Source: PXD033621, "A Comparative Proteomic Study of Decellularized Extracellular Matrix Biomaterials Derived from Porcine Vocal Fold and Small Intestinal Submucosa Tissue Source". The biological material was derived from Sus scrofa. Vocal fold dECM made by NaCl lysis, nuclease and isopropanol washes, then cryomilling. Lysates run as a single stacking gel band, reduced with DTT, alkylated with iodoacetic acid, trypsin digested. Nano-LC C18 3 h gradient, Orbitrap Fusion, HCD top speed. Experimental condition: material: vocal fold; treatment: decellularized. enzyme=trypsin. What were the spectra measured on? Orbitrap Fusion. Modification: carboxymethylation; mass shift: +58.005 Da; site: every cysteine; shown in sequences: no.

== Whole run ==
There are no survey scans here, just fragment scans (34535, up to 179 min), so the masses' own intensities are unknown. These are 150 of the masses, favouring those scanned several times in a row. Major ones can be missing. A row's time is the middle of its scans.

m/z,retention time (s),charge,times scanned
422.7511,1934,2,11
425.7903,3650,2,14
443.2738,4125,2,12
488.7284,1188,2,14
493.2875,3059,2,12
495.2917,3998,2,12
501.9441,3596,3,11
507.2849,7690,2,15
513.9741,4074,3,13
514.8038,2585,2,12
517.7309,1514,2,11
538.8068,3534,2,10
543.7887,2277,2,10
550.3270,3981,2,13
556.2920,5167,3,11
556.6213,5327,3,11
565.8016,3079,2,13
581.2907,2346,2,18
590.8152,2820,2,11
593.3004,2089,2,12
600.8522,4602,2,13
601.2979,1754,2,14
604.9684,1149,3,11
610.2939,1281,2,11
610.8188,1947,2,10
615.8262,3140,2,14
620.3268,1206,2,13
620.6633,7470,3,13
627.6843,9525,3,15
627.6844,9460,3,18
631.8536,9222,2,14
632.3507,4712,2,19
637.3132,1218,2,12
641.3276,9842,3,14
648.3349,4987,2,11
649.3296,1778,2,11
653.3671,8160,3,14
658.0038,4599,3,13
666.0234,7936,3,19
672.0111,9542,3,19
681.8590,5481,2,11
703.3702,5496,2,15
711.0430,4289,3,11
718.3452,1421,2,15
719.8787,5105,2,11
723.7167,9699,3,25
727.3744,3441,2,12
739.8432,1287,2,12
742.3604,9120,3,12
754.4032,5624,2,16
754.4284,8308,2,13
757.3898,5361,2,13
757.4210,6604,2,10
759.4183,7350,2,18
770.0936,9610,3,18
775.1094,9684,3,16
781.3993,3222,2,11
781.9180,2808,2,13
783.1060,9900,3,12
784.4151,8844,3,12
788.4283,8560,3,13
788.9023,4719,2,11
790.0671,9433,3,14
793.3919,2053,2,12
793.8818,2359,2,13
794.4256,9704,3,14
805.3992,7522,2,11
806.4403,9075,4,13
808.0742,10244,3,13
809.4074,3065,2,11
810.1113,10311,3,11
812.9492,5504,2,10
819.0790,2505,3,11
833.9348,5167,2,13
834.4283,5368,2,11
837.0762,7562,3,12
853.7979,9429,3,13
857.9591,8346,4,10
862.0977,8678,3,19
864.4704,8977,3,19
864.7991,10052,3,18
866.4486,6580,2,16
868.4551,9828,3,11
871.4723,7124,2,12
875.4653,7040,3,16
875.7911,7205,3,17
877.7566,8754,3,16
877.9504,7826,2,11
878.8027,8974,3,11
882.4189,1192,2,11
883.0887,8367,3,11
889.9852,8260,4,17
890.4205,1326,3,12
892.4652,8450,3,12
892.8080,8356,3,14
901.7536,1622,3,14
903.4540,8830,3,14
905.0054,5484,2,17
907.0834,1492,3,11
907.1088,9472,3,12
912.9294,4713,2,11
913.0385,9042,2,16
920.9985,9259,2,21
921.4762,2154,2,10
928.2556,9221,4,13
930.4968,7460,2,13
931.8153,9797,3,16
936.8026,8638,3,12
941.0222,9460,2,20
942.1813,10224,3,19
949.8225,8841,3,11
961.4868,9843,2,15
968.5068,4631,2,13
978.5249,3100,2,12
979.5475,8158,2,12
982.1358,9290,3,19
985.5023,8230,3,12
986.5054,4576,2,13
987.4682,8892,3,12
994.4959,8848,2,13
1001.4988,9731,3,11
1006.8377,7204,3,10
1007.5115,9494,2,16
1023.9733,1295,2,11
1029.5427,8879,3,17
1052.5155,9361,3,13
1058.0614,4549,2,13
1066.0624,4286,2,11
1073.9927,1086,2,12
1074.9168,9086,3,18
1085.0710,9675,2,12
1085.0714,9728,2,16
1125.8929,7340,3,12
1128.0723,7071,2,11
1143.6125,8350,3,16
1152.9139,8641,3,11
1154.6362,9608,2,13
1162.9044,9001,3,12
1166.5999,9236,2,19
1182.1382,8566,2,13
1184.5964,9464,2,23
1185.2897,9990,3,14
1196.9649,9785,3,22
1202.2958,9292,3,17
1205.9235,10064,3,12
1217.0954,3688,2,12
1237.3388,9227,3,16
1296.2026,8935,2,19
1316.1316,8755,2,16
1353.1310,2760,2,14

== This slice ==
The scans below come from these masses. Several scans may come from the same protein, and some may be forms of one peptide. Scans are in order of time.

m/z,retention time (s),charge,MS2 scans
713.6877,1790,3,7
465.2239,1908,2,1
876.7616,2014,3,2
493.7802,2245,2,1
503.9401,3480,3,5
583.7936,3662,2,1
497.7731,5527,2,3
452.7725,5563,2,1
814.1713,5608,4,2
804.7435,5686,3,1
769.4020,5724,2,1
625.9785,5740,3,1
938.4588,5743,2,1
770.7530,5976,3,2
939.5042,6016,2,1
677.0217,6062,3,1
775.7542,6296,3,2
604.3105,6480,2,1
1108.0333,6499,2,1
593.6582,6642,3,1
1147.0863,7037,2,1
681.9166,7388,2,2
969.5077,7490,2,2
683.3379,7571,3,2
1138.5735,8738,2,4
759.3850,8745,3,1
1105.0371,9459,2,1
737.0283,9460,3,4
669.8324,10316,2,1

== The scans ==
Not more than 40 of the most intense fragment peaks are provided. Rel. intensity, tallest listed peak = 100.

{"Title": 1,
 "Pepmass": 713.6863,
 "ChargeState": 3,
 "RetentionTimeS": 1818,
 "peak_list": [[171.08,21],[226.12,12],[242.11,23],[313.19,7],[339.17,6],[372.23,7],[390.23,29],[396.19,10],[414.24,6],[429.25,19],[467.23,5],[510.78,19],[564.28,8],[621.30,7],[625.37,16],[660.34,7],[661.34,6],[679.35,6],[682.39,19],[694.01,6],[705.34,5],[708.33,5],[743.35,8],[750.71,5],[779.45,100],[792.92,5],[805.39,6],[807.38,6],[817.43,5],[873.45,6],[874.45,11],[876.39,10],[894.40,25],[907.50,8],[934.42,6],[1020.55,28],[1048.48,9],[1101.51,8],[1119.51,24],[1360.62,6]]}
Peptide: no peptide assigned

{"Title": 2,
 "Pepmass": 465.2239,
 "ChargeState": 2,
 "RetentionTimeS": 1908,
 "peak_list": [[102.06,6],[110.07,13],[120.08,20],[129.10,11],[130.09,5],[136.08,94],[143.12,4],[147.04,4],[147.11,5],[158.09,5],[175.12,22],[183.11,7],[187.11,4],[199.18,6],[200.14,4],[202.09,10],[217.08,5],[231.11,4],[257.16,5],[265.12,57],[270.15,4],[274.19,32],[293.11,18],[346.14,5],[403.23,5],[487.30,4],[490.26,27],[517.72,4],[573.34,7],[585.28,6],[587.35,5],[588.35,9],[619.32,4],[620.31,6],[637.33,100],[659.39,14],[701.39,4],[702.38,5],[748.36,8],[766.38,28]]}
Peptide: YEFSEVR 0.99
Protein: EGF-like domain-containing protein (A0A8D0MZU0)
Matched peaks: [(637.33, "y5"), (136.08, "imm. Y"), (265.12, "a2"), (274.19, "y2"), (766.38, "y6"), (490.26, "y4"), (175.12, "y1"), (120.08, "imm. F"), (293.11, "b2"), (748.36, "y6-H2O"), (620.31, "y5-NH3"), (102.06, "imm. E"), (403.23, "y3"), (217.08, "int. SE"), (158.09, "y1-NH3"), (257.16, "y2-NH3"), (619.32, "y5-H2O")]

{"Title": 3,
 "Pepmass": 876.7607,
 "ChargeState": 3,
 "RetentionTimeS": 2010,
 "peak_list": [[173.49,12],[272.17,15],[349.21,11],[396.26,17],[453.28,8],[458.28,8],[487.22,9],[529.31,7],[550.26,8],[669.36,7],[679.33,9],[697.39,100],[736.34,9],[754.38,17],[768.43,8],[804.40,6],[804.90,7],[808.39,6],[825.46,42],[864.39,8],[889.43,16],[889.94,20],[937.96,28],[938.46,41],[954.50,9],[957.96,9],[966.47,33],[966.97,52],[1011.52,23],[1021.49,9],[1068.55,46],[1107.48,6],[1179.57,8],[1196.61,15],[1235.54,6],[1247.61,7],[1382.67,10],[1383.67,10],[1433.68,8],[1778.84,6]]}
Peptide: DGEKGPIGPP(+15.99)GPQGEQGGEGAPAASVPR 0.75
Protein: EMILIN-1 (EMILIN1, A0A8D1KQA7), if the peptide is right
Matched peaks: [(966.97, "y21(2+)+i"), (1068.55, "y12"), (825.46, "y9"), (938.46, "y20(2+)+i"), (966.47, "y21(2+)"), (937.96, "y20(2+)"), (1011.52, "y11"), (889.94, "y19(2+)+i"), (754.38, "b8"), (396.26, "int. KGPI"), (889.43, "y19(2+)"), (1196.61, "y13"), (272.17, "y2"), (349.21, "y7(2+)"), (1383.67, "y15+i"), (1382.67, "y15"), (954.50, "y10"), (957.96, "y21-NH3(2+)"), (1021.49, "b11"), (487.22, "b5"), (768.43, "y8"), (1179.57, "y13-NH3"), (458.28, "y4"), (550.26, "int. PP(+15.99)GPQG"), (529.31, "y5"), (804.90, "y17(2+)+i"), (804.40, "y17(2+)")]

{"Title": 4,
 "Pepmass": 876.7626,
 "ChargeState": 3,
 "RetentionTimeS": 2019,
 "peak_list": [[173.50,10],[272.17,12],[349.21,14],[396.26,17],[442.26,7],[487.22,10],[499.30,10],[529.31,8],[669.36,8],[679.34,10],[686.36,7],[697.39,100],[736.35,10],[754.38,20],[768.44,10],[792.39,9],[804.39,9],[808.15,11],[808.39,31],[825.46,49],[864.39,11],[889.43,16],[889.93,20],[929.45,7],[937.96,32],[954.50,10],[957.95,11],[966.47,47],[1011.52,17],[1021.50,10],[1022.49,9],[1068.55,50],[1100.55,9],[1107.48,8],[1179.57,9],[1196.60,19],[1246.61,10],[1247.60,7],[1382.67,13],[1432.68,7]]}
Peptide: DGEKGPIGPP(+15.99)GPQGEQGGEGAPAASVPR 0.75
Protein: EMILIN-1 (EMILIN1, A0A8D1KQA7), if the peptide is right
Matched peaks: [(1068.55, "y12"), (825.46, "y9"), (966.47, "y21(2+)"), (937.96, "y20(2+)"), (754.38, "b8"), (889.93, "y19(2+)+i"), (1196.60, "y13"), (1011.52, "y11"), (396.26, "int. KGPI"), (889.43, "y19(2+)"), (349.21, "y7(2+)"), (1382.67, "y15"), (272.17, "y2"), (957.95, "y21-NH3(2+)"), (1021.50, "b11"), (679.34, "b7-H2O"), (768.44, "y8"), (954.50, "y10"), (487.22, "b5"), (1246.61, "b13"), (1179.57, "y13-NH3"), (804.39, "y17(2+)"), (1100.55, "b12-H2O"), (529.31, "y5"), (1432.68, "b15"), (929.45, "y20-NH3(2+)")]

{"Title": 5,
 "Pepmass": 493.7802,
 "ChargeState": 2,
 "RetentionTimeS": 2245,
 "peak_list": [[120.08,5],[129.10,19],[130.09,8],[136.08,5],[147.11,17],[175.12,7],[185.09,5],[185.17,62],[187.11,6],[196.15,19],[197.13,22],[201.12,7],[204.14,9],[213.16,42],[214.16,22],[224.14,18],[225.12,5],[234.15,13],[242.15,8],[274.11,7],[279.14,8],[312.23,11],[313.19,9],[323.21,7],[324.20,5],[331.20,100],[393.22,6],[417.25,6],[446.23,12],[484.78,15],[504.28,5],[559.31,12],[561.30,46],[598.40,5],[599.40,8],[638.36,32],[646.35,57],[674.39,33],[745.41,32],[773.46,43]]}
Peptide: QLVSLDPSK 0.99
Protein: Serpin A3-8 (LOC396685, A0A8D1BH12)
Matched peaks: [(331.20, "y3"), (646.35, "y6"), (745.41, "y7"), (638.36, "b6-H2O"), (214.16, "a2"), (129.10, "y1-H2O"), (224.14, "b2-H2O"), (147.11, "y1"), (484.78, "precursor-H2O(2+)"), (234.15, "y2"), (446.23, "y4"), (559.31, "y5"), (313.19, "y3-H2O"), (242.15, "b2"), (130.09, "y1-NH3"), (201.12, "int. SL"), (323.21, "b3-H2O"), (187.11, "int. VS"), (185.09, "int. PS"), (225.12, "b2-NH3"), (324.20, "b3-NH3")]
Further peaks fit a co-eluting peptide: LVVLGSGGVGK (2+), giving y2 204.14, b2 213.16, b3 312.23, y5 417.25, y6 504.28, y7 561.30, y8 674.39, y9 773.46

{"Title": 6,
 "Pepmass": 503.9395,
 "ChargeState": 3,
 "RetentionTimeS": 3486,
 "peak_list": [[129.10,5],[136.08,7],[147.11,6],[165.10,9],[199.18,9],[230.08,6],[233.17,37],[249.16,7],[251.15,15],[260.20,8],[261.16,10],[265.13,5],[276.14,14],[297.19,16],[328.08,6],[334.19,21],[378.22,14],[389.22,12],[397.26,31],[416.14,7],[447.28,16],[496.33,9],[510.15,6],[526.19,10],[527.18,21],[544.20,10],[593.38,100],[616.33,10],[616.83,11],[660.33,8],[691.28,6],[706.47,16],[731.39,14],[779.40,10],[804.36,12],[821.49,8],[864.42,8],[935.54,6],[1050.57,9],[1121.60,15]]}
Peptide: IFQADNDLPVHLK 0.99
Protein: Cytochrome c oxidase subunit 7A1, mitochondrial (COX7A1, Q8SPJ9)
Matched peaks: [(593.38, "y5"), (233.17, "a2"), (397.26, "y3"), (334.19, "int. PVH"), (706.47, "y6"), (447.28, "int. LPVH"), (297.19, "y5(2+)"), (251.15, "int. HL"), (1121.60, "y10"), (276.14, "int. FQ"), (389.22, "b3"), (804.36, "b7"), (616.83, "y11-H2O(2+)+i"), (261.16, "b2"), (616.33, "y11-H2O(2+)"), (1050.57, "y9"), (496.33, "y4"), (260.20, "y2"), (821.49, "y7"), (416.14, "int. ADND"), (935.54, "y8"), (230.08, "int. DN"), (147.11, "y1"), (129.10, "y1-H2O")]

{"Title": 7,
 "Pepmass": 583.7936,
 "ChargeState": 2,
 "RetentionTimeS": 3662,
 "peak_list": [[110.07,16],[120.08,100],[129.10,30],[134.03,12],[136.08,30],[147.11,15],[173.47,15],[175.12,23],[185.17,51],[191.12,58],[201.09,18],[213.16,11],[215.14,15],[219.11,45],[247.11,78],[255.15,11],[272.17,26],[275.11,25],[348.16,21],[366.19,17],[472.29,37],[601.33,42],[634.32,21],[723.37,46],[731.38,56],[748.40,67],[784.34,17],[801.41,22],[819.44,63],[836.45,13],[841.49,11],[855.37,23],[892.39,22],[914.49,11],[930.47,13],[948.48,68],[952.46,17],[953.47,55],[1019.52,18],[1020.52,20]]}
Peptide: FAEAFESIPR 0.99
Protein: T-complex protein 1 subunit theta (A0A480YFM9)
Matched peaks: [(120.08, "imm. F"), (948.48, "y8"), (748.40, "y6"), (819.44, "y7"), (191.12, "a2"), (731.38, "y6-NH3"), (219.11, "b2"), (601.33, "y5"), (472.29, "y4"), (272.17, "y2"), (175.12, "y1"), (348.16, "b3"), (1020.52, "y9+i"), (201.09, "int. AE"), (1019.52, "y9"), (366.19, "y6-NH3(2+)"), (930.47, "y8-H2O"), (255.15, "y2-NH3")]

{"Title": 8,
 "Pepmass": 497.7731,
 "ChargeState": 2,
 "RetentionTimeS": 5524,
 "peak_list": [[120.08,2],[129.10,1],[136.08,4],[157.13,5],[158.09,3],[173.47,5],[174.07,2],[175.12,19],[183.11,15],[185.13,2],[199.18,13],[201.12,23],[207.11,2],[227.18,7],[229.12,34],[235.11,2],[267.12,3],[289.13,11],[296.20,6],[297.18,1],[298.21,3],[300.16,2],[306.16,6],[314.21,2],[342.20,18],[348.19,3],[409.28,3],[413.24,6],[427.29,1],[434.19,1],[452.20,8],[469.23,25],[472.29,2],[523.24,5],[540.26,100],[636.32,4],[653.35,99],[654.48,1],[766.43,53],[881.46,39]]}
Peptide: LDILAYMR 0.99
Protein: Glutathione peroxidase (A0A8D1AC90)
Matched peaks: [(540.26, "y4"), (653.35, "y5"), (766.43, "y6"), (881.46, "y7"), (229.12, "b2"), (469.23, "y3"), (201.12, "a2"), (175.12, "y1"), (342.20, "b3"), (199.18, "int. IL-CO"), (289.13, "y2-NH3"), (452.20, "y3-NH3"), (227.18, "int. IL"), (413.24, "int. DILA"), (306.16, "y2"), (523.24, "y4-NH3"), (157.13, "int. LA-CO"), (136.08, "imm. Y"), (636.32, "y5-NH3"), (348.19, "int. LAY"), (298.21, "int. ILA"), (158.09, "y1-NH3"), (235.11, "int. AY"), (185.13, "int. LA"), (207.11, "int. AY-CO"), (314.21, "a3")]

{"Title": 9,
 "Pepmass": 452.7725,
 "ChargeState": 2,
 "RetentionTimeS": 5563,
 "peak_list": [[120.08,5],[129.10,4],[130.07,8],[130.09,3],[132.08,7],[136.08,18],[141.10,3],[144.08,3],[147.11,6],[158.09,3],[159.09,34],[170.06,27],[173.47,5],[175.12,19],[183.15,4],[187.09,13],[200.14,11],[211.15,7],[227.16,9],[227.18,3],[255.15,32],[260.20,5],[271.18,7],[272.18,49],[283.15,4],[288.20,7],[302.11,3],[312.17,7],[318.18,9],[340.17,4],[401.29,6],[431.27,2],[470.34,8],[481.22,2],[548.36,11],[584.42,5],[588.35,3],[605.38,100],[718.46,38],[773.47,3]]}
Peptide: WIGFILR 0.99
Protein: Acid ceramidase (A0A4X1U0B9)
Matched peaks: [(605.38, "y5"), (272.18, "a2"), (718.46, "y6"), (159.09, "imm. W"), (175.12, "y1"), (548.36, "y4"), (318.18, "int. IGF"), (271.18, "y2-NH3"), (288.20, "y2"), (401.29, "y3"), (120.08, "imm. F"), (588.35, "y5-NH3"), (158.09, "y1-NH3"), (227.18, "int. IL")]

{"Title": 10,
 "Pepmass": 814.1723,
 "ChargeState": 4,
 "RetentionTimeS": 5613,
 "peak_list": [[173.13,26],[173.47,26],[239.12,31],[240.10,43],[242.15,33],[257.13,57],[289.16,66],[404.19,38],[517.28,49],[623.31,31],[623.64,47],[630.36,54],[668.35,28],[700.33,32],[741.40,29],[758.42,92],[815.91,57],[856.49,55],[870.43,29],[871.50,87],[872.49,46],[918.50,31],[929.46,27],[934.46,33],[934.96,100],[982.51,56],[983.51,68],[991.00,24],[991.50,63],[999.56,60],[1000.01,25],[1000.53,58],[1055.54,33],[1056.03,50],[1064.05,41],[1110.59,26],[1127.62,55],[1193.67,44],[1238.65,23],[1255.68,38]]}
Peptide: QQPADAAARPGVHETLNEIQQQLQLLDNR 0.90
Protein: EMILIN-1 (EMILIN1, A0A8D1KQA7)
Matched peaks: [(934.96, "b18-NH3(2+)"), (758.42, "y6"), (871.50, "y7"), (289.16, "y2"), (991.50, "b19-NH3(2+)"), (999.56, "y8"), (257.13, "b2"), (1127.62, "y9"), (630.36, "y5"), (517.28, "y4"), (240.10, "b2-NH3"), (1255.68, "y10"), (404.19, "y3"), (242.15, "int. IQ"), (934.46, "b18-H2O(2+)"), (239.12, "b2-H2O"), (741.40, "y6-NH3"), (870.43, "b17-NH3(2+)"), (1110.59, "y9-NH3"), (1000.01, "b19(2+)"), (991.00, "b19-H2O(2+)"), (1238.65, "y10-NH3")]

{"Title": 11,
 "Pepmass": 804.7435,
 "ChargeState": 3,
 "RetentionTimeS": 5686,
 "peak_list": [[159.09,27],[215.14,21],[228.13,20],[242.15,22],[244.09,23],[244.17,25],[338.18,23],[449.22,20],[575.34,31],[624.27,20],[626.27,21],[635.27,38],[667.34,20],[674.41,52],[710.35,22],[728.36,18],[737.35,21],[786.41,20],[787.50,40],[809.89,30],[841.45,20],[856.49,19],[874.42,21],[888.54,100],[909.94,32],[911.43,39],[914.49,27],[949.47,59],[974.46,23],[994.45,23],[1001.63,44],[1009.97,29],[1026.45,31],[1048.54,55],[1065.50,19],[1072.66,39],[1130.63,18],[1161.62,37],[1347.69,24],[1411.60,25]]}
Peptide: LSHVTEDEDQDAALTIVTVLDK 0.99
Protein: Muscle-restricted coiled-coil protein (A0A8D0MW64)
Matched peaks: [(888.54, "y8"), (674.41, "y6"), (1001.63, "y9"), (787.50, "y7"), (1072.66, "y10"), (911.43, "b8"), (635.27, "b11(2+)"), (1026.45, "b9"), (575.34, "y5"), (1411.60, "b13"), (244.09, "int. DQ"), (338.18, "b3"), (215.14, "int. LT"), (626.27, "b11-H2O(2+)"), (667.34, "b6")]

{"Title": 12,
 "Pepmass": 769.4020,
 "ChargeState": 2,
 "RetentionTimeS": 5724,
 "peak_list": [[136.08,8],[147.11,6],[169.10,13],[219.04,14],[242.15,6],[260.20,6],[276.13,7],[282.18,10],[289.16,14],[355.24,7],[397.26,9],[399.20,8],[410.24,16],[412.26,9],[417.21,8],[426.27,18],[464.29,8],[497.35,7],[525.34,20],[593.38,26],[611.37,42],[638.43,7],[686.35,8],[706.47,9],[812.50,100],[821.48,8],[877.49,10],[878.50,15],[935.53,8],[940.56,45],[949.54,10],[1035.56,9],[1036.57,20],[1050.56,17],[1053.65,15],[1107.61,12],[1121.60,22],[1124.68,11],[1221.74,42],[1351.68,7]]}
Relative to scan 6, the neutral mass is about 27.99 Da heavier. Shared peaks include scan 6's y2, y3, y5, y6, y7, y8, y9 and y10. Moved by the same mass: that scan's b2 to 289.16, b3 to 417.21.
Peptide: (+27.99)-IFQADNDLPVHLK 0.80
Protein: Cytochrome c oxidase subunit 7A1, mitochondrial (COX7A1, Q8SPJ9), if the peptide is right
Matched peaks: [(593.38, "y5"), (1121.60, "y10"), (1050.56, "y9"), (289.16, "b2"), (706.47, "y6"), (397.26, "y3"), (399.20, "b3-H2O"), (417.21, "b3"), (821.48, "y7"), (935.53, "y8"), (147.11, "y1"), (260.20, "y2")]

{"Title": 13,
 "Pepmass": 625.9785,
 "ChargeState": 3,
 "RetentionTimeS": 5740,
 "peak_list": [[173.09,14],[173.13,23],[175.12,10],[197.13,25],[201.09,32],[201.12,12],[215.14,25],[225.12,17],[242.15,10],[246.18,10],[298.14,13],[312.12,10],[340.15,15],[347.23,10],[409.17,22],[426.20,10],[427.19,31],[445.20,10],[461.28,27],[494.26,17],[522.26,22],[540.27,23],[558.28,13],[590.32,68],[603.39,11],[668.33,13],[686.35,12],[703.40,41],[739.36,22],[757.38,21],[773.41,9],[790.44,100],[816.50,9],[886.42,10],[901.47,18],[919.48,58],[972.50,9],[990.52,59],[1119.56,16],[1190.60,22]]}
Peptide: ELDSLQAEAESLENTVK 0.99
Protein: Laminin subunit beta-1 (A0A8D1QYF3)
Matched peaks: [(790.44, "y7"), (590.32, "y5"), (990.52, "y9"), (919.48, "y8"), (703.40, "y6"), (201.09, "int. AE"), (427.19, "b4-H2O"), (461.28, "y4"), (215.14, "a2"), (173.13, "int. SL-CO"), (540.27, "b5-H2O"), (739.36, "b7-H2O"), (1190.60, "y11"), (757.38, "b7"), (901.47, "y8-H2O"), (225.12, "b2-H2O"), (1119.56, "y10"), (340.15, "b3-H2O"), (173.09, "int. AE-CO"), (668.33, "b6-H2O"), (558.28, "b5"), (201.12, "int. SL"), (347.23, "y3"), (242.15, "int. LQ"), (886.42, "b8"), (445.20, "b4"), (246.18, "y2"), (972.50, "y9-H2O"), (773.41, "y7-NH3")]

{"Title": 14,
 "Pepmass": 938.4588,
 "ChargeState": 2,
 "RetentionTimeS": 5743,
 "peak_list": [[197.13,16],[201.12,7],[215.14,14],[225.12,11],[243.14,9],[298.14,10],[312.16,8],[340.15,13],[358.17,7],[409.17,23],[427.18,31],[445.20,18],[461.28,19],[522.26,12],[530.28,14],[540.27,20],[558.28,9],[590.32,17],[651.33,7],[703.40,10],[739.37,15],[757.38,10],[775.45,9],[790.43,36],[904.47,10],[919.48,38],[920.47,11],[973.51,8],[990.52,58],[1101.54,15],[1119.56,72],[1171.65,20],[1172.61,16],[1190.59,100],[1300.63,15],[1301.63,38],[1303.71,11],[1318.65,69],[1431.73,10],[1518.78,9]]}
The same neutral mass as scan 13, at another charge and at about the same time. The peaks in common include scan 13's y4, y5, y6, y7, y8, y9, y10 and y11.
Peptide: ELDSLQAEAESLENTVK 0.99
Protein: Laminin subunit beta-1 (A0A8D1QYF3)
Matched peaks: [(1190.59, "y11"), (1119.56, "y10"), (1318.65, "y12"), (990.52, "y9"), (1301.63, "y12-NH3"), (919.48, "y8"), (790.43, "y7"), (427.18, "b4-H2O"), (540.27, "b5-H2O"), (461.28, "y4"), (445.20, "b4"), (590.32, "y5"), (1172.61, "y11-H2O"), (739.37, "b7-H2O"), (1101.54, "y10-H2O"), (1300.63, "y12-H2O"), (215.14, "a2"), (530.28, "a5"), (340.15, "b3-H2O"), (225.12, "b2-H2O"), (703.40, "y6"), (1431.73, "y13"), (757.38, "b7"), (243.14, "b2"), (558.28, "b5"), (1518.78, "y14"), (973.51, "y9-NH3"), (651.33, "y12-NH3(2+)"), (358.17, "b3"), (201.12, "int. SL")]

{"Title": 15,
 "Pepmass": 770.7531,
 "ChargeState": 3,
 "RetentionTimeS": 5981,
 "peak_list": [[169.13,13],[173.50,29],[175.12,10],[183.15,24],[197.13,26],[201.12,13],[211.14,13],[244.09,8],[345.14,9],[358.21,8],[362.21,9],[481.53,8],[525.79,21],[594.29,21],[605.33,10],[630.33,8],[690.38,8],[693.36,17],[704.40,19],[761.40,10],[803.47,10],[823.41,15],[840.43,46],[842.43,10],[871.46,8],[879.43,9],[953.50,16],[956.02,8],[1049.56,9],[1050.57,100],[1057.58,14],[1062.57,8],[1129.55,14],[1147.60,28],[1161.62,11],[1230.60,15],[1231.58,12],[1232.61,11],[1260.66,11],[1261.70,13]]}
Peptide: VKDVYVVTDQIPIFVTMSQK 0.99
Protein: Transmembrane glycoprotein NMB (GPNMB, A0A4X1T3F0)
Matched peaks: [(1050.57, "y9"), (840.43, "y7"), (1147.60, "b10"), (525.79, "y9(2+)"), (594.29, "y5"), (704.40, "b6"), (693.36, "y6"), (953.50, "y8"), (823.41, "y7-NH3"), (201.12, "int. VT"), (211.14, "b2-NH3"), (605.33, "b5"), (803.47, "b7"), (362.21, "y3"), (345.14, "int. TDQ"), (244.09, "int. DQ"), (358.21, "int. PIF")]

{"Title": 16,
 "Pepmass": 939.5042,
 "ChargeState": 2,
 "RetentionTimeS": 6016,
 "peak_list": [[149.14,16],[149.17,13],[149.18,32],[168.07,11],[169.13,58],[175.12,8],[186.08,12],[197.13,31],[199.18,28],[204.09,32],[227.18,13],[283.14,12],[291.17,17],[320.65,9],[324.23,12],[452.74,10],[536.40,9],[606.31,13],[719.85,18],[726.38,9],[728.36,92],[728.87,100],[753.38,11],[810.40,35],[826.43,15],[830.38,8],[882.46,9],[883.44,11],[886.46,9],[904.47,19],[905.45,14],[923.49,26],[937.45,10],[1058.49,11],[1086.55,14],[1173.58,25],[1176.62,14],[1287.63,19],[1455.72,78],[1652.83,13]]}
Peptide: LIPVPANSYLGFSIDSGK 0.99
Protein: Integrin alpha-7 (A0A480F2Z2)
Matched peaks: [(728.87, "y14(2+)+i"), (728.36, "y14(2+)"), (1455.72, "y14"), (169.13, "int. PV-CO"), (810.40, "y8"), (197.13, "int. PV"), (199.18, "a2"), (923.49, "y9"), (1173.58, "y11"), (1287.63, "y12"), (719.85, "y14-NH3(2+)"), (291.17, "y3"), (1086.55, "y10"), (606.31, "y6"), (227.18, "b2"), (324.23, "b3"), (283.14, "int. PAN"), (753.38, "y7")]

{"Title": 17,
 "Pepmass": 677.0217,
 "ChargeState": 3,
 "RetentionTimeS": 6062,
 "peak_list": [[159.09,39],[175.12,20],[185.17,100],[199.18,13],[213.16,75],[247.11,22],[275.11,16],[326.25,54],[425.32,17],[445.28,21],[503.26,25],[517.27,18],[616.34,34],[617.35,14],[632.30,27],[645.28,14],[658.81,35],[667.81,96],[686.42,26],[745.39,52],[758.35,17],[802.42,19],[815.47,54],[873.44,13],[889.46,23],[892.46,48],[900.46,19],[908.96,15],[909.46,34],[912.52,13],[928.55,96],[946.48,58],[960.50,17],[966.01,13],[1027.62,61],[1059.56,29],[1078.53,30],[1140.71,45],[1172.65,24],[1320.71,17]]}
Peptide: VLASDSHFLLGSWLEQAR 0.99
Protein: Alpha-N-acetylglucosaminidase (A0A8D1JAZ7)
Matched peaks: [(185.17, "a2"), (213.16, "b2"), (946.48, "y8"), (892.46, "b16(2+)"), (159.09, "imm. W"), (616.34, "y5"), (1059.56, "y9"), (503.26, "y4"), (1172.65, "y10"), (889.46, "y7"), (175.12, "y1"), (802.42, "y6"), (908.96, "y16(2+)"), (873.44, "y15(2+)")]
Further peaks fit a co-eluting peptide: VLLVLELQGLQK (2+), giving b3 326.25, b4 425.32, y4 445.28, y6 686.42, y7 815.47, y8 928.55, y9 1027.62, y10 1140.71

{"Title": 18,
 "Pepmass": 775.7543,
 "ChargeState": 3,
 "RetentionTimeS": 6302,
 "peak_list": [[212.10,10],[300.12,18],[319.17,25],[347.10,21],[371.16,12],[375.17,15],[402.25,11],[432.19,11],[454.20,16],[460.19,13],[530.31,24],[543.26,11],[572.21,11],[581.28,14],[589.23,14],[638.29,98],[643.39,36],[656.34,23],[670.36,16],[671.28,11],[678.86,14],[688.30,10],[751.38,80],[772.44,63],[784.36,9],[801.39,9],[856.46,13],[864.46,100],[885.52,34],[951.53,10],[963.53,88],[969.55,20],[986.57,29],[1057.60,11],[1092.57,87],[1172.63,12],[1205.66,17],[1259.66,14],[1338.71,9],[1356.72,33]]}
Peptide: VTLPNYPAIPSDATLEIQNLR 0.99
Protein: Aggrecan core protein (ACAN, Q29011)
Matched peaks: [(772.44, "y6"), (643.39, "y5"), (885.52, "y7"), (1356.72, "y12"), (986.57, "y8"), (530.31, "y4"), (656.34, "int. PNYPAI"), (969.55, "b9"), (300.12, "int. PSD"), (670.36, "b6-H2O"), (375.17, "int. PNY"), (678.86, "y12(2+)"), (1259.66, "y11"), (856.46, "b8"), (371.16, "int. PSDA"), (1172.63, "y10"), (402.25, "y3"), (543.26, "int. PNYPA"), (1057.60, "y9"), (951.53, "b9-H2O"), (1338.71, "y12-H2O")]
Further peaks fit a co-eluting peptide: ACNLEVILGFDGSR (2+), giving y3 319.17, b3 347.10, b4 460.19, y5 581.28, b5 589.23, y6 638.29, b6 688.30, y7 751.38, b7 801.39, y8 864.46, y9 963.53, y10 1092.57, y11 1205.66

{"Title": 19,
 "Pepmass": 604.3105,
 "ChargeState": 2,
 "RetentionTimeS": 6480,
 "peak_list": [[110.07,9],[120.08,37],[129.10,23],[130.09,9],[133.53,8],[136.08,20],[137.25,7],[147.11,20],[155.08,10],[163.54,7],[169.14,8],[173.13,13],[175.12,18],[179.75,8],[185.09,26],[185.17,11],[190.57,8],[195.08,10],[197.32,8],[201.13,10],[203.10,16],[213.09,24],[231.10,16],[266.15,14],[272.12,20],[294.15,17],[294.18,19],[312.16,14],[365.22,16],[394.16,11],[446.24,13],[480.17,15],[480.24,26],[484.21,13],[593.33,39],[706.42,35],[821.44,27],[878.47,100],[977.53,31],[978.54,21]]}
Peptide: ETVGDLLDAFK 0.90
Protein: Eukaryotic translation initiation factor 4 gamma 1 isoform 6 (A0A480Z822)
Matched peaks: [(878.47, "y8"), (593.33, "y5"), (120.08, "imm. F"), (706.42, "y6"), (977.53, "y9"), (821.44, "y7"), (480.24, "y4"), (213.09, "b2-H2O"), (129.10, "y1-H2O"), (272.12, "int. VGD"), (147.11, "y1"), (294.18, "y2"), (203.10, "a2"), (365.22, "y3"), (231.10, "b2"), (312.16, "b3-H2O"), (173.13, "int. TV-CO"), (484.21, "b5-H2O"), (201.13, "int. TV"), (130.09, "y1-NH3")]

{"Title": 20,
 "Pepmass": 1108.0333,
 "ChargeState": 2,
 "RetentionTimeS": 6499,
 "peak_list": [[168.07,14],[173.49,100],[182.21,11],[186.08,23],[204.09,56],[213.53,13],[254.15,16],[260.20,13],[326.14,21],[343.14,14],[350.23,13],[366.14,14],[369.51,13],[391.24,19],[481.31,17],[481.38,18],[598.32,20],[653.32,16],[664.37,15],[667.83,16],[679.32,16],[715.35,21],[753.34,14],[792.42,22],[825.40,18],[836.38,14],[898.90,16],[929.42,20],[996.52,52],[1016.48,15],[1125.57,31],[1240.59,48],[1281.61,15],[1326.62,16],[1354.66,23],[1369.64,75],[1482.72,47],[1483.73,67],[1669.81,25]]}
Peptide: LSATSSWLEDEGFGATTAMLK 0.90
Protein: Hypoxia up-regulated protein 1 (HYOU1_tv1, K9IWD4)
Matched peaks: [(1369.64, "y13"), (1483.73, "y14+i"), (996.52, "y10"), (1240.59, "y12"), (1482.72, "y14"), (1125.57, "y11"), (715.35, "b7-H2O"), (391.24, "y3"), (254.15, "b3-H2O"), (664.37, "y6"), (260.20, "y2")]

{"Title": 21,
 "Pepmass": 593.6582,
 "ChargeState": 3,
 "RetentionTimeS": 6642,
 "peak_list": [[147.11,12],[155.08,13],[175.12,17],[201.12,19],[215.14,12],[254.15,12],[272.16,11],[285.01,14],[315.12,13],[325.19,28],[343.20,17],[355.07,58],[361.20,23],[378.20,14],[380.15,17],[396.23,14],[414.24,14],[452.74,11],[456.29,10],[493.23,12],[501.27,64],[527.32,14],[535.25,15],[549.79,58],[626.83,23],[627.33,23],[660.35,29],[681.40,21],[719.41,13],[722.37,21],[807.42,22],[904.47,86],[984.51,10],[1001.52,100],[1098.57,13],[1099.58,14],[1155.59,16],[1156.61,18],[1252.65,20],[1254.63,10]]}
Peptide: AAISLAPGPPPFGLEWR 0.99
Protein: Tapasin (A0A8D0SI13)
Matched peaks: [(1001.52, "y8"), (904.47, "y7"), (501.27, "y8(2+)"), (549.79, "y9(2+)"), (660.35, "y5"), (325.19, "b4-H2O"), (627.33, "y11(2+)+i"), (361.20, "y2"), (626.83, "y11(2+)"), (807.42, "y6"), (681.40, "b8"), (1252.65, "y11"), (201.12, "int. IS"), (343.20, "b4"), (175.12, "y1"), (1155.59, "y10"), (527.32, "b6"), (1099.58, "y9+i"), (1098.57, "y9"), (155.08, "int. PG"), (254.15, "int. AIS-H2O"), (272.16, "int. AIS"), (452.74, "y7(2+)"), (984.51, "y8-NH3"), (456.29, "b5")]

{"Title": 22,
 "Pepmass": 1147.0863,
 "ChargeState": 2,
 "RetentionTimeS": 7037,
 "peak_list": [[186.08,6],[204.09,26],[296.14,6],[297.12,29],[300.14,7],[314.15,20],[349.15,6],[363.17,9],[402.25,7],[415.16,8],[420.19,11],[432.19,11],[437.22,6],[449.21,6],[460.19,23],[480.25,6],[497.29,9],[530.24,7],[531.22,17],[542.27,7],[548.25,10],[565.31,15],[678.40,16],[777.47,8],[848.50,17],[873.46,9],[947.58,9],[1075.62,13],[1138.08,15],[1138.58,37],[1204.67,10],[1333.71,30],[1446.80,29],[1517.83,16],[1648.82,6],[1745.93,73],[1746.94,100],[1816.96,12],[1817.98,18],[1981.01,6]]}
Peptide: QGQYAPMAIEEQVAVIYAGVR 0.99
Protein: ATP synthase F(1) complex subunit alpha, mitochondrial (ATP5F1A, P80021)
Matched peaks: [(1746.94, "y16+i"), (1745.93, "y16"), (1138.58, "precursor-NH3(2+)"), (1333.71, "y12"), (297.12, "b3-NH3"), (1446.80, "y13"), (460.19, "b4-NH3"), (314.15, "b3"), (1817.98, "y17+i"), (531.22, "b5-NH3"), (848.50, "y8"), (1517.83, "y14"), (678.40, "y6"), (565.31, "y5"), (1138.08, "precursor-H2O(2+)"), (1075.62, "y10"), (1816.96, "y17"), (420.19, "int. GQYA"), (1204.67, "y11"), (548.25, "b5"), (947.58, "y9"), (873.46, "y16(2+)"), (777.47, "y7"), (530.24, "b5-H2O"), (300.14, "int. APM"), (402.25, "y4"), (542.27, "int. PMAIE"), (349.15, "int. GQY"), (296.14, "b3-H2O")]

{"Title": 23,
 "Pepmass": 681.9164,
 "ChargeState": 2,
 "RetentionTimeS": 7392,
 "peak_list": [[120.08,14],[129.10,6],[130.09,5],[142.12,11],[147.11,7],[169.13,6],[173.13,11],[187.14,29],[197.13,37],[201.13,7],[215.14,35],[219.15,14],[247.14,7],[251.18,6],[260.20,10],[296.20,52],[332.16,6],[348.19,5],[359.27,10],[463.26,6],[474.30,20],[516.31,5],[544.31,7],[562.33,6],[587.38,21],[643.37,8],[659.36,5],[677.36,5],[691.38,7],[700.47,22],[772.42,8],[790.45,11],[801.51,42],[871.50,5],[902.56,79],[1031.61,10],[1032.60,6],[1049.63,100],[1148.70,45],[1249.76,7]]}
Peptide: LTVFTTLIDVIK 0.99
Protein: Acid ceramidase (A0A4X1U0B9)
Matched peaks: [(1049.63, "y9"), (902.56, "y8"), (296.20, "b3-H2O"), (1148.70, "y10"), (801.51, "y7"), (197.13, "b2-H2O"), (215.14, "b2"), (187.14, "a2"), (700.47, "y6"), (587.38, "y5"), (474.30, "y4"), (219.15, "int. VF-CO"), (120.08, "imm. F"), (173.13, "int. TV-CO"), (260.20, "y2"), (359.27, "y3"), (1031.61, "y9-H2O"), (247.14, "int. VF"), (1249.76, "y11"), (201.13, "int. TV"), (147.11, "y1"), (544.31, "b5-H2O"), (129.10, "y1-H2O"), (562.33, "b5"), (1032.60, "y9-NH3"), (463.26, "int. FTTL"), (348.19, "int. TVF"), (130.09, "y1-NH3"), (516.31, "y9-H2O(2+)")]

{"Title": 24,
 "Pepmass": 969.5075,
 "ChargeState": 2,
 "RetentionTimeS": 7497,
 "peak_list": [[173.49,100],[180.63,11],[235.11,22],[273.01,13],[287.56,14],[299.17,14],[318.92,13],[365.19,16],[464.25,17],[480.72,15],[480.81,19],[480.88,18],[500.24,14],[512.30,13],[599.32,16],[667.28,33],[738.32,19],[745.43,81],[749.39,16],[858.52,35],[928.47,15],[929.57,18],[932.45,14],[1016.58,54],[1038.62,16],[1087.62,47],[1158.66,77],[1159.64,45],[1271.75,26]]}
Peptide: YAICSALAASALPALVMSK 0.99
Protein: Large ribosomal subunit protein uL4 (RPL4, A0A8D0MVI8)
Matched peaks: [(745.43, "y7"), (1158.66, "y12"), (1016.58, "y10"), (1087.62, "y11"), (858.52, "y8"), (667.28, "b6"), (1271.75, "y13"), (235.11, "b2"), (929.57, "y9"), (464.25, "y4"), (365.19, "y3")]

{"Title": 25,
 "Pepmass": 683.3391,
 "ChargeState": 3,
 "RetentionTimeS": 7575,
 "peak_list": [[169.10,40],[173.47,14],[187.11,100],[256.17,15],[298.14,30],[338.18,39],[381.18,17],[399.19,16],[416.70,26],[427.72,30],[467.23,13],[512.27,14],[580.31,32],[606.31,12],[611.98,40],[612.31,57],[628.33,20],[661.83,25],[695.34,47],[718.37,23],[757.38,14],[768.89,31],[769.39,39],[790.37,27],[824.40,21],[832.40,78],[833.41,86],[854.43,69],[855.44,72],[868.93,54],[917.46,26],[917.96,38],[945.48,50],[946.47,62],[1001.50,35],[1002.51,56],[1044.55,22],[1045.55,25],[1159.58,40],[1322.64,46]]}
Peptide: DVPAETLYDVLHDIEYR 0.99
Protein: START domain-containing protein 10 (STARD10, A0A287A5S1)
Matched peaks: [(187.11, "a2"), (833.41, "y13(2+)"), (832.40, "y6"), (612.31, "y15(3+)+i"), (868.93, "y14(2+)"), (945.48, "y7"), (695.34, "y5"), (1322.64, "y10"), (169.10, "int. PA"), (611.98, "y15(3+)"), (1159.58, "y9"), (769.39, "y12(2+)+i"), (338.18, "y2"), (917.96, "y15(2+)+i"), (580.31, "y4"), (768.89, "y12(2+)"), (298.14, "int. PAE"), (416.70, "y6(2+)"), (917.46, "y15(2+)"), (661.83, "y10(2+)"), (1045.55, "y8+i"), (718.37, "y11(2+)"), (1044.55, "y8"), (824.40, "y13-H2O(2+)"), (399.19, "int. PAET"), (512.27, "int. PAETL"), (467.23, "y3")]

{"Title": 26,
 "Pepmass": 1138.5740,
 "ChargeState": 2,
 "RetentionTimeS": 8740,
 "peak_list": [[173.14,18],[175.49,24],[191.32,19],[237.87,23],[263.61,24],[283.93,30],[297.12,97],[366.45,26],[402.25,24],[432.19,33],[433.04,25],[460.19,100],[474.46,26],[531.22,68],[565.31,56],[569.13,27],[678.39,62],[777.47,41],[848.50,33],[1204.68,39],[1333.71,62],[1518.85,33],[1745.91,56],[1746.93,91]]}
Compared with scan 22, the neutral mass is about 17.02 Da lighter. Recurring here: that scan's y4, y5, y6, y7, y8, y11, y12 and y16. Shifted by that mass: scan 22's b3 to 297.12, b5 to 531.22.
Peptide: (-17.03)-QGQYAPMAIEEQVAVIYAGVR 0.99
Protein: ATP synthase F(1) complex subunit alpha, mitochondrial (ATP5F1A, P80021)
Matched peaks: [(460.19, "b4"), (297.12, "b3"), (1746.93, "y16+i"), (531.22, "b5"), (1333.71, "y12"), (678.39, "y6"), (565.31, "y5"), (1745.91, "y16"), (777.47, "y7"), (1204.68, "y11"), (848.50, "y8"), (432.19, "a4"), (402.25, "y4")]

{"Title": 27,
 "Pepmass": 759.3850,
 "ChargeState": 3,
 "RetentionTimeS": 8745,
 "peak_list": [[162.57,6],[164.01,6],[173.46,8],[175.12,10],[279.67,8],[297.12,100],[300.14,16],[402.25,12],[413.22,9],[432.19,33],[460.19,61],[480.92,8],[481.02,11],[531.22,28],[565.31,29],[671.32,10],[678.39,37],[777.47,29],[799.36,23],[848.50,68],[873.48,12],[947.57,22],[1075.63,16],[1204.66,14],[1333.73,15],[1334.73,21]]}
The same neutral mass as scan 26, at another charge and at about the same time. The peaks in common include that scan's b5, y4, y5, y6, y7, y8, y11 and y12.
Peptide: (-17.03)-QGQYAPMAIEEQVAVIYAGVR 0.99
Protein: ATP synthase F(1) complex subunit alpha, mitochondrial (ATP5F1A, P80021)
Matched peaks: [(297.12, "b3"), (848.50, "y8"), (460.19, "b4"), (678.39, "y6"), (432.19, "a4"), (565.31, "y5"), (777.47, "y7"), (531.22, "b5"), (947.57, "y9"), (1334.73, "y12+i"), (1075.63, "y10"), (300.14, "int. APM"), (1333.73, "y12"), (1204.66, "y11"), (402.25, "y4"), (873.48, "y16(2+)"), (175.12, "y1"), (413.22, "int. PMAI")]

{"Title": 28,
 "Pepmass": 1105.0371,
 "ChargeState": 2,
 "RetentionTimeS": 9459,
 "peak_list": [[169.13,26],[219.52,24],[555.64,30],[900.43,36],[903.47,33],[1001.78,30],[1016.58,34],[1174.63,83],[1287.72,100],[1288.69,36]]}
Peptide: AMDFDQDVLSALAEVEQLSK 0.60
Protein: Laminin subunit beta-1 (A0A8D1QYF3), if the peptide is right
Matched peaks: [(1287.72, "y12"), (1174.63, "y11"), (1016.58, "y9"), (903.47, "y8")]

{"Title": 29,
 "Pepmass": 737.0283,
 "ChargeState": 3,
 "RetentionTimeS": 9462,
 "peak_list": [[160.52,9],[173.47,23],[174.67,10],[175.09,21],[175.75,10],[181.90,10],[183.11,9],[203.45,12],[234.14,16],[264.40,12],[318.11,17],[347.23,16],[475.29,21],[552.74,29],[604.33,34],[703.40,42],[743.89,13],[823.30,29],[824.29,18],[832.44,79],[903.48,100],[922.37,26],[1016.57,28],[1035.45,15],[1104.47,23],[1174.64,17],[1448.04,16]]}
Peptide: AMDFDQDVLSALAEVEQLSK 0.99
Protein: Laminin subunit beta-1 (A0A8D1QYF3)
Matched peaks: [(903.48, "y8"), (832.44, "y7"), (703.40, "y6"), (604.33, "y5"), (823.30, "b7"), (1016.57, "y9"), (922.37, "b8"), (1104.47, "b10-H2O"), (475.29, "y4"), (175.09, "a2"), (318.11, "b3"), (1174.64, "y11"), (234.14, "y2"), (347.23, "y3"), (1035.45, "b9")]

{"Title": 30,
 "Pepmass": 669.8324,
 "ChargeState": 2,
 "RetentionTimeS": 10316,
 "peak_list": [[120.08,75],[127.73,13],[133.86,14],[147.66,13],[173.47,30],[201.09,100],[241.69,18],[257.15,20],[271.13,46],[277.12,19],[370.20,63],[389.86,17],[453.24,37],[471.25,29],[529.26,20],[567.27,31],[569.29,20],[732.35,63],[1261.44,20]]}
Peptide: (+27.99)-EIVTNFLAGFEA 0.40
Protein: ATP synthase F(1) complex subunit alpha, mitochondrial (ATP5F1A, P80021), if the peptide is right
Matched peaks: [(201.09, "y2-H2O"), (120.08, "imm. F"), (370.20, "b3"), (732.35, "b6"), (271.13, "b2"), (453.24, "b4-H2O"), (567.27, "b5-H2O"), (471.25, "b4"), (277.12, "int. FE")]

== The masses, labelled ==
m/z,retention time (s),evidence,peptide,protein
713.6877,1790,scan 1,no label,-
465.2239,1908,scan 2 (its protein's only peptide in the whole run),YEFSEVR,EGF-like domain-containing protein (A0A8D0MZU0) (rests on one peptide)
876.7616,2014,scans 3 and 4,DGEKGPIGPP(+15.99)GPQGEQGGEGAPAASVPR (uncertain),"EMILIN1, if the peptide is right"
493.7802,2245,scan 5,QLVSLDPSK,Serpin A3-8 (A0A8D1BH12)
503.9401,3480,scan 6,IFQADNDLPVHLK,COX7A1
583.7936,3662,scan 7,FAEAFESIPR,T-complex protein 1 subunit theta (A0A480YFM9)
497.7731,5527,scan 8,LDILAYMR,Glutathione peroxidase (A0A8D1AC90)
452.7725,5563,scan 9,WIGFILR,Acid ceramidase (A0A4X1U0B9)
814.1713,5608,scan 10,QQPADAAARPGVHETLNEIQQQLQLLDNR,EMILIN1
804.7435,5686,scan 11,LSHVTEDEDQDAALTIVTVLDK,Muscle-restricted coiled-coil protein (A0A8D0MW64)
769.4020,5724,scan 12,(+27.99)-IFQADNDLPVHLK (uncertain),"COX7A1, if the peptide is right"
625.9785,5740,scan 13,ELDSLQAEAESLENTVK,Laminin subunit beta-1 (A0A8D1QYF3)
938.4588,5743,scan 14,ELDSLQAEAESLENTVK,Laminin subunit beta-1 (A0A8D1QYF3)
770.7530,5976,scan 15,VKDVYVVTDQIPIFVTMSQK,GPNMB
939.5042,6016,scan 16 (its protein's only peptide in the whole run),LIPVPANSYLGFSIDSGK,Integrin alpha-7 (A0A480F2Z2) (rests on one peptide)
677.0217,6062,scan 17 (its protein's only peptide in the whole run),VLASDSHFLLGSWLEQAR,Alpha-N-acetylglucosaminidase (A0A8D1JAZ7) (rests on one peptide)
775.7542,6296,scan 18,VTLPNYPAIPSDATLEIQNLR,ACAN
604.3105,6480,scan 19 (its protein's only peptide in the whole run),ETVGDLLDAFK,Eukaryotic translation initiation factor 4 gamma 1 isoform 6 (A0A480Z822) (rests on one peptide)
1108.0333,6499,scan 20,LSATSSWLEDEGFGATTAMLK,Hypoxia up-regulated protein 1 (K9IWD4)
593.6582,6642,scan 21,AAISLAPGPPPFGLEWR,Tapasin (A0A8D0SI13)
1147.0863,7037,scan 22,QGQYAPMAIEEQVAVIYAGVR,ATP5F1A
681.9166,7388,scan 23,LTVFTTLIDVIK,Acid ceramidase (A0A4X1U0B9)
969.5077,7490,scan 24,YAICSALAASALPALVMSK,RPL4
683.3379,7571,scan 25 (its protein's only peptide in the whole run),DVPAETLYDVLHDIEYR,STARD10 (rests on one peptide)
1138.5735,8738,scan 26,(-17.03)-QGQYAPMAIEEQVAVIYAGVR,ATP5F1A
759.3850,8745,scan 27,(-17.03)-QGQYAPMAIEEQVAVIYAGVR,ATP5F1A
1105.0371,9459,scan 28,AMDFDQDVLSALAEVEQLSK (uncertain),"Laminin subunit beta-1 (A0A8D1QYF3), if the peptide is right"
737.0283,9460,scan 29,AMDFDQDVLSALAEVEQLSK,Laminin subunit beta-1 (A0A8D1QYF3)
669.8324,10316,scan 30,(+27.99)-EIVTNFLAGFEA (only a guess),"ATP5F1A, if the peptide is right"

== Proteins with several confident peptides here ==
- Scans 9 and 23: 2 peptides of Acid ceramidase (A0A4X1U0B9). These scans cover residues 375-381 and 494-505 of its 522 residues.
- Scans 13, 14 and 29: 2 peptides of Laminin subunit beta-1 (A0A8D1QYF3). These scans cover residues 1378-1394 and 1538-1557 of its 1848 residues. Scan 28 may belong here too.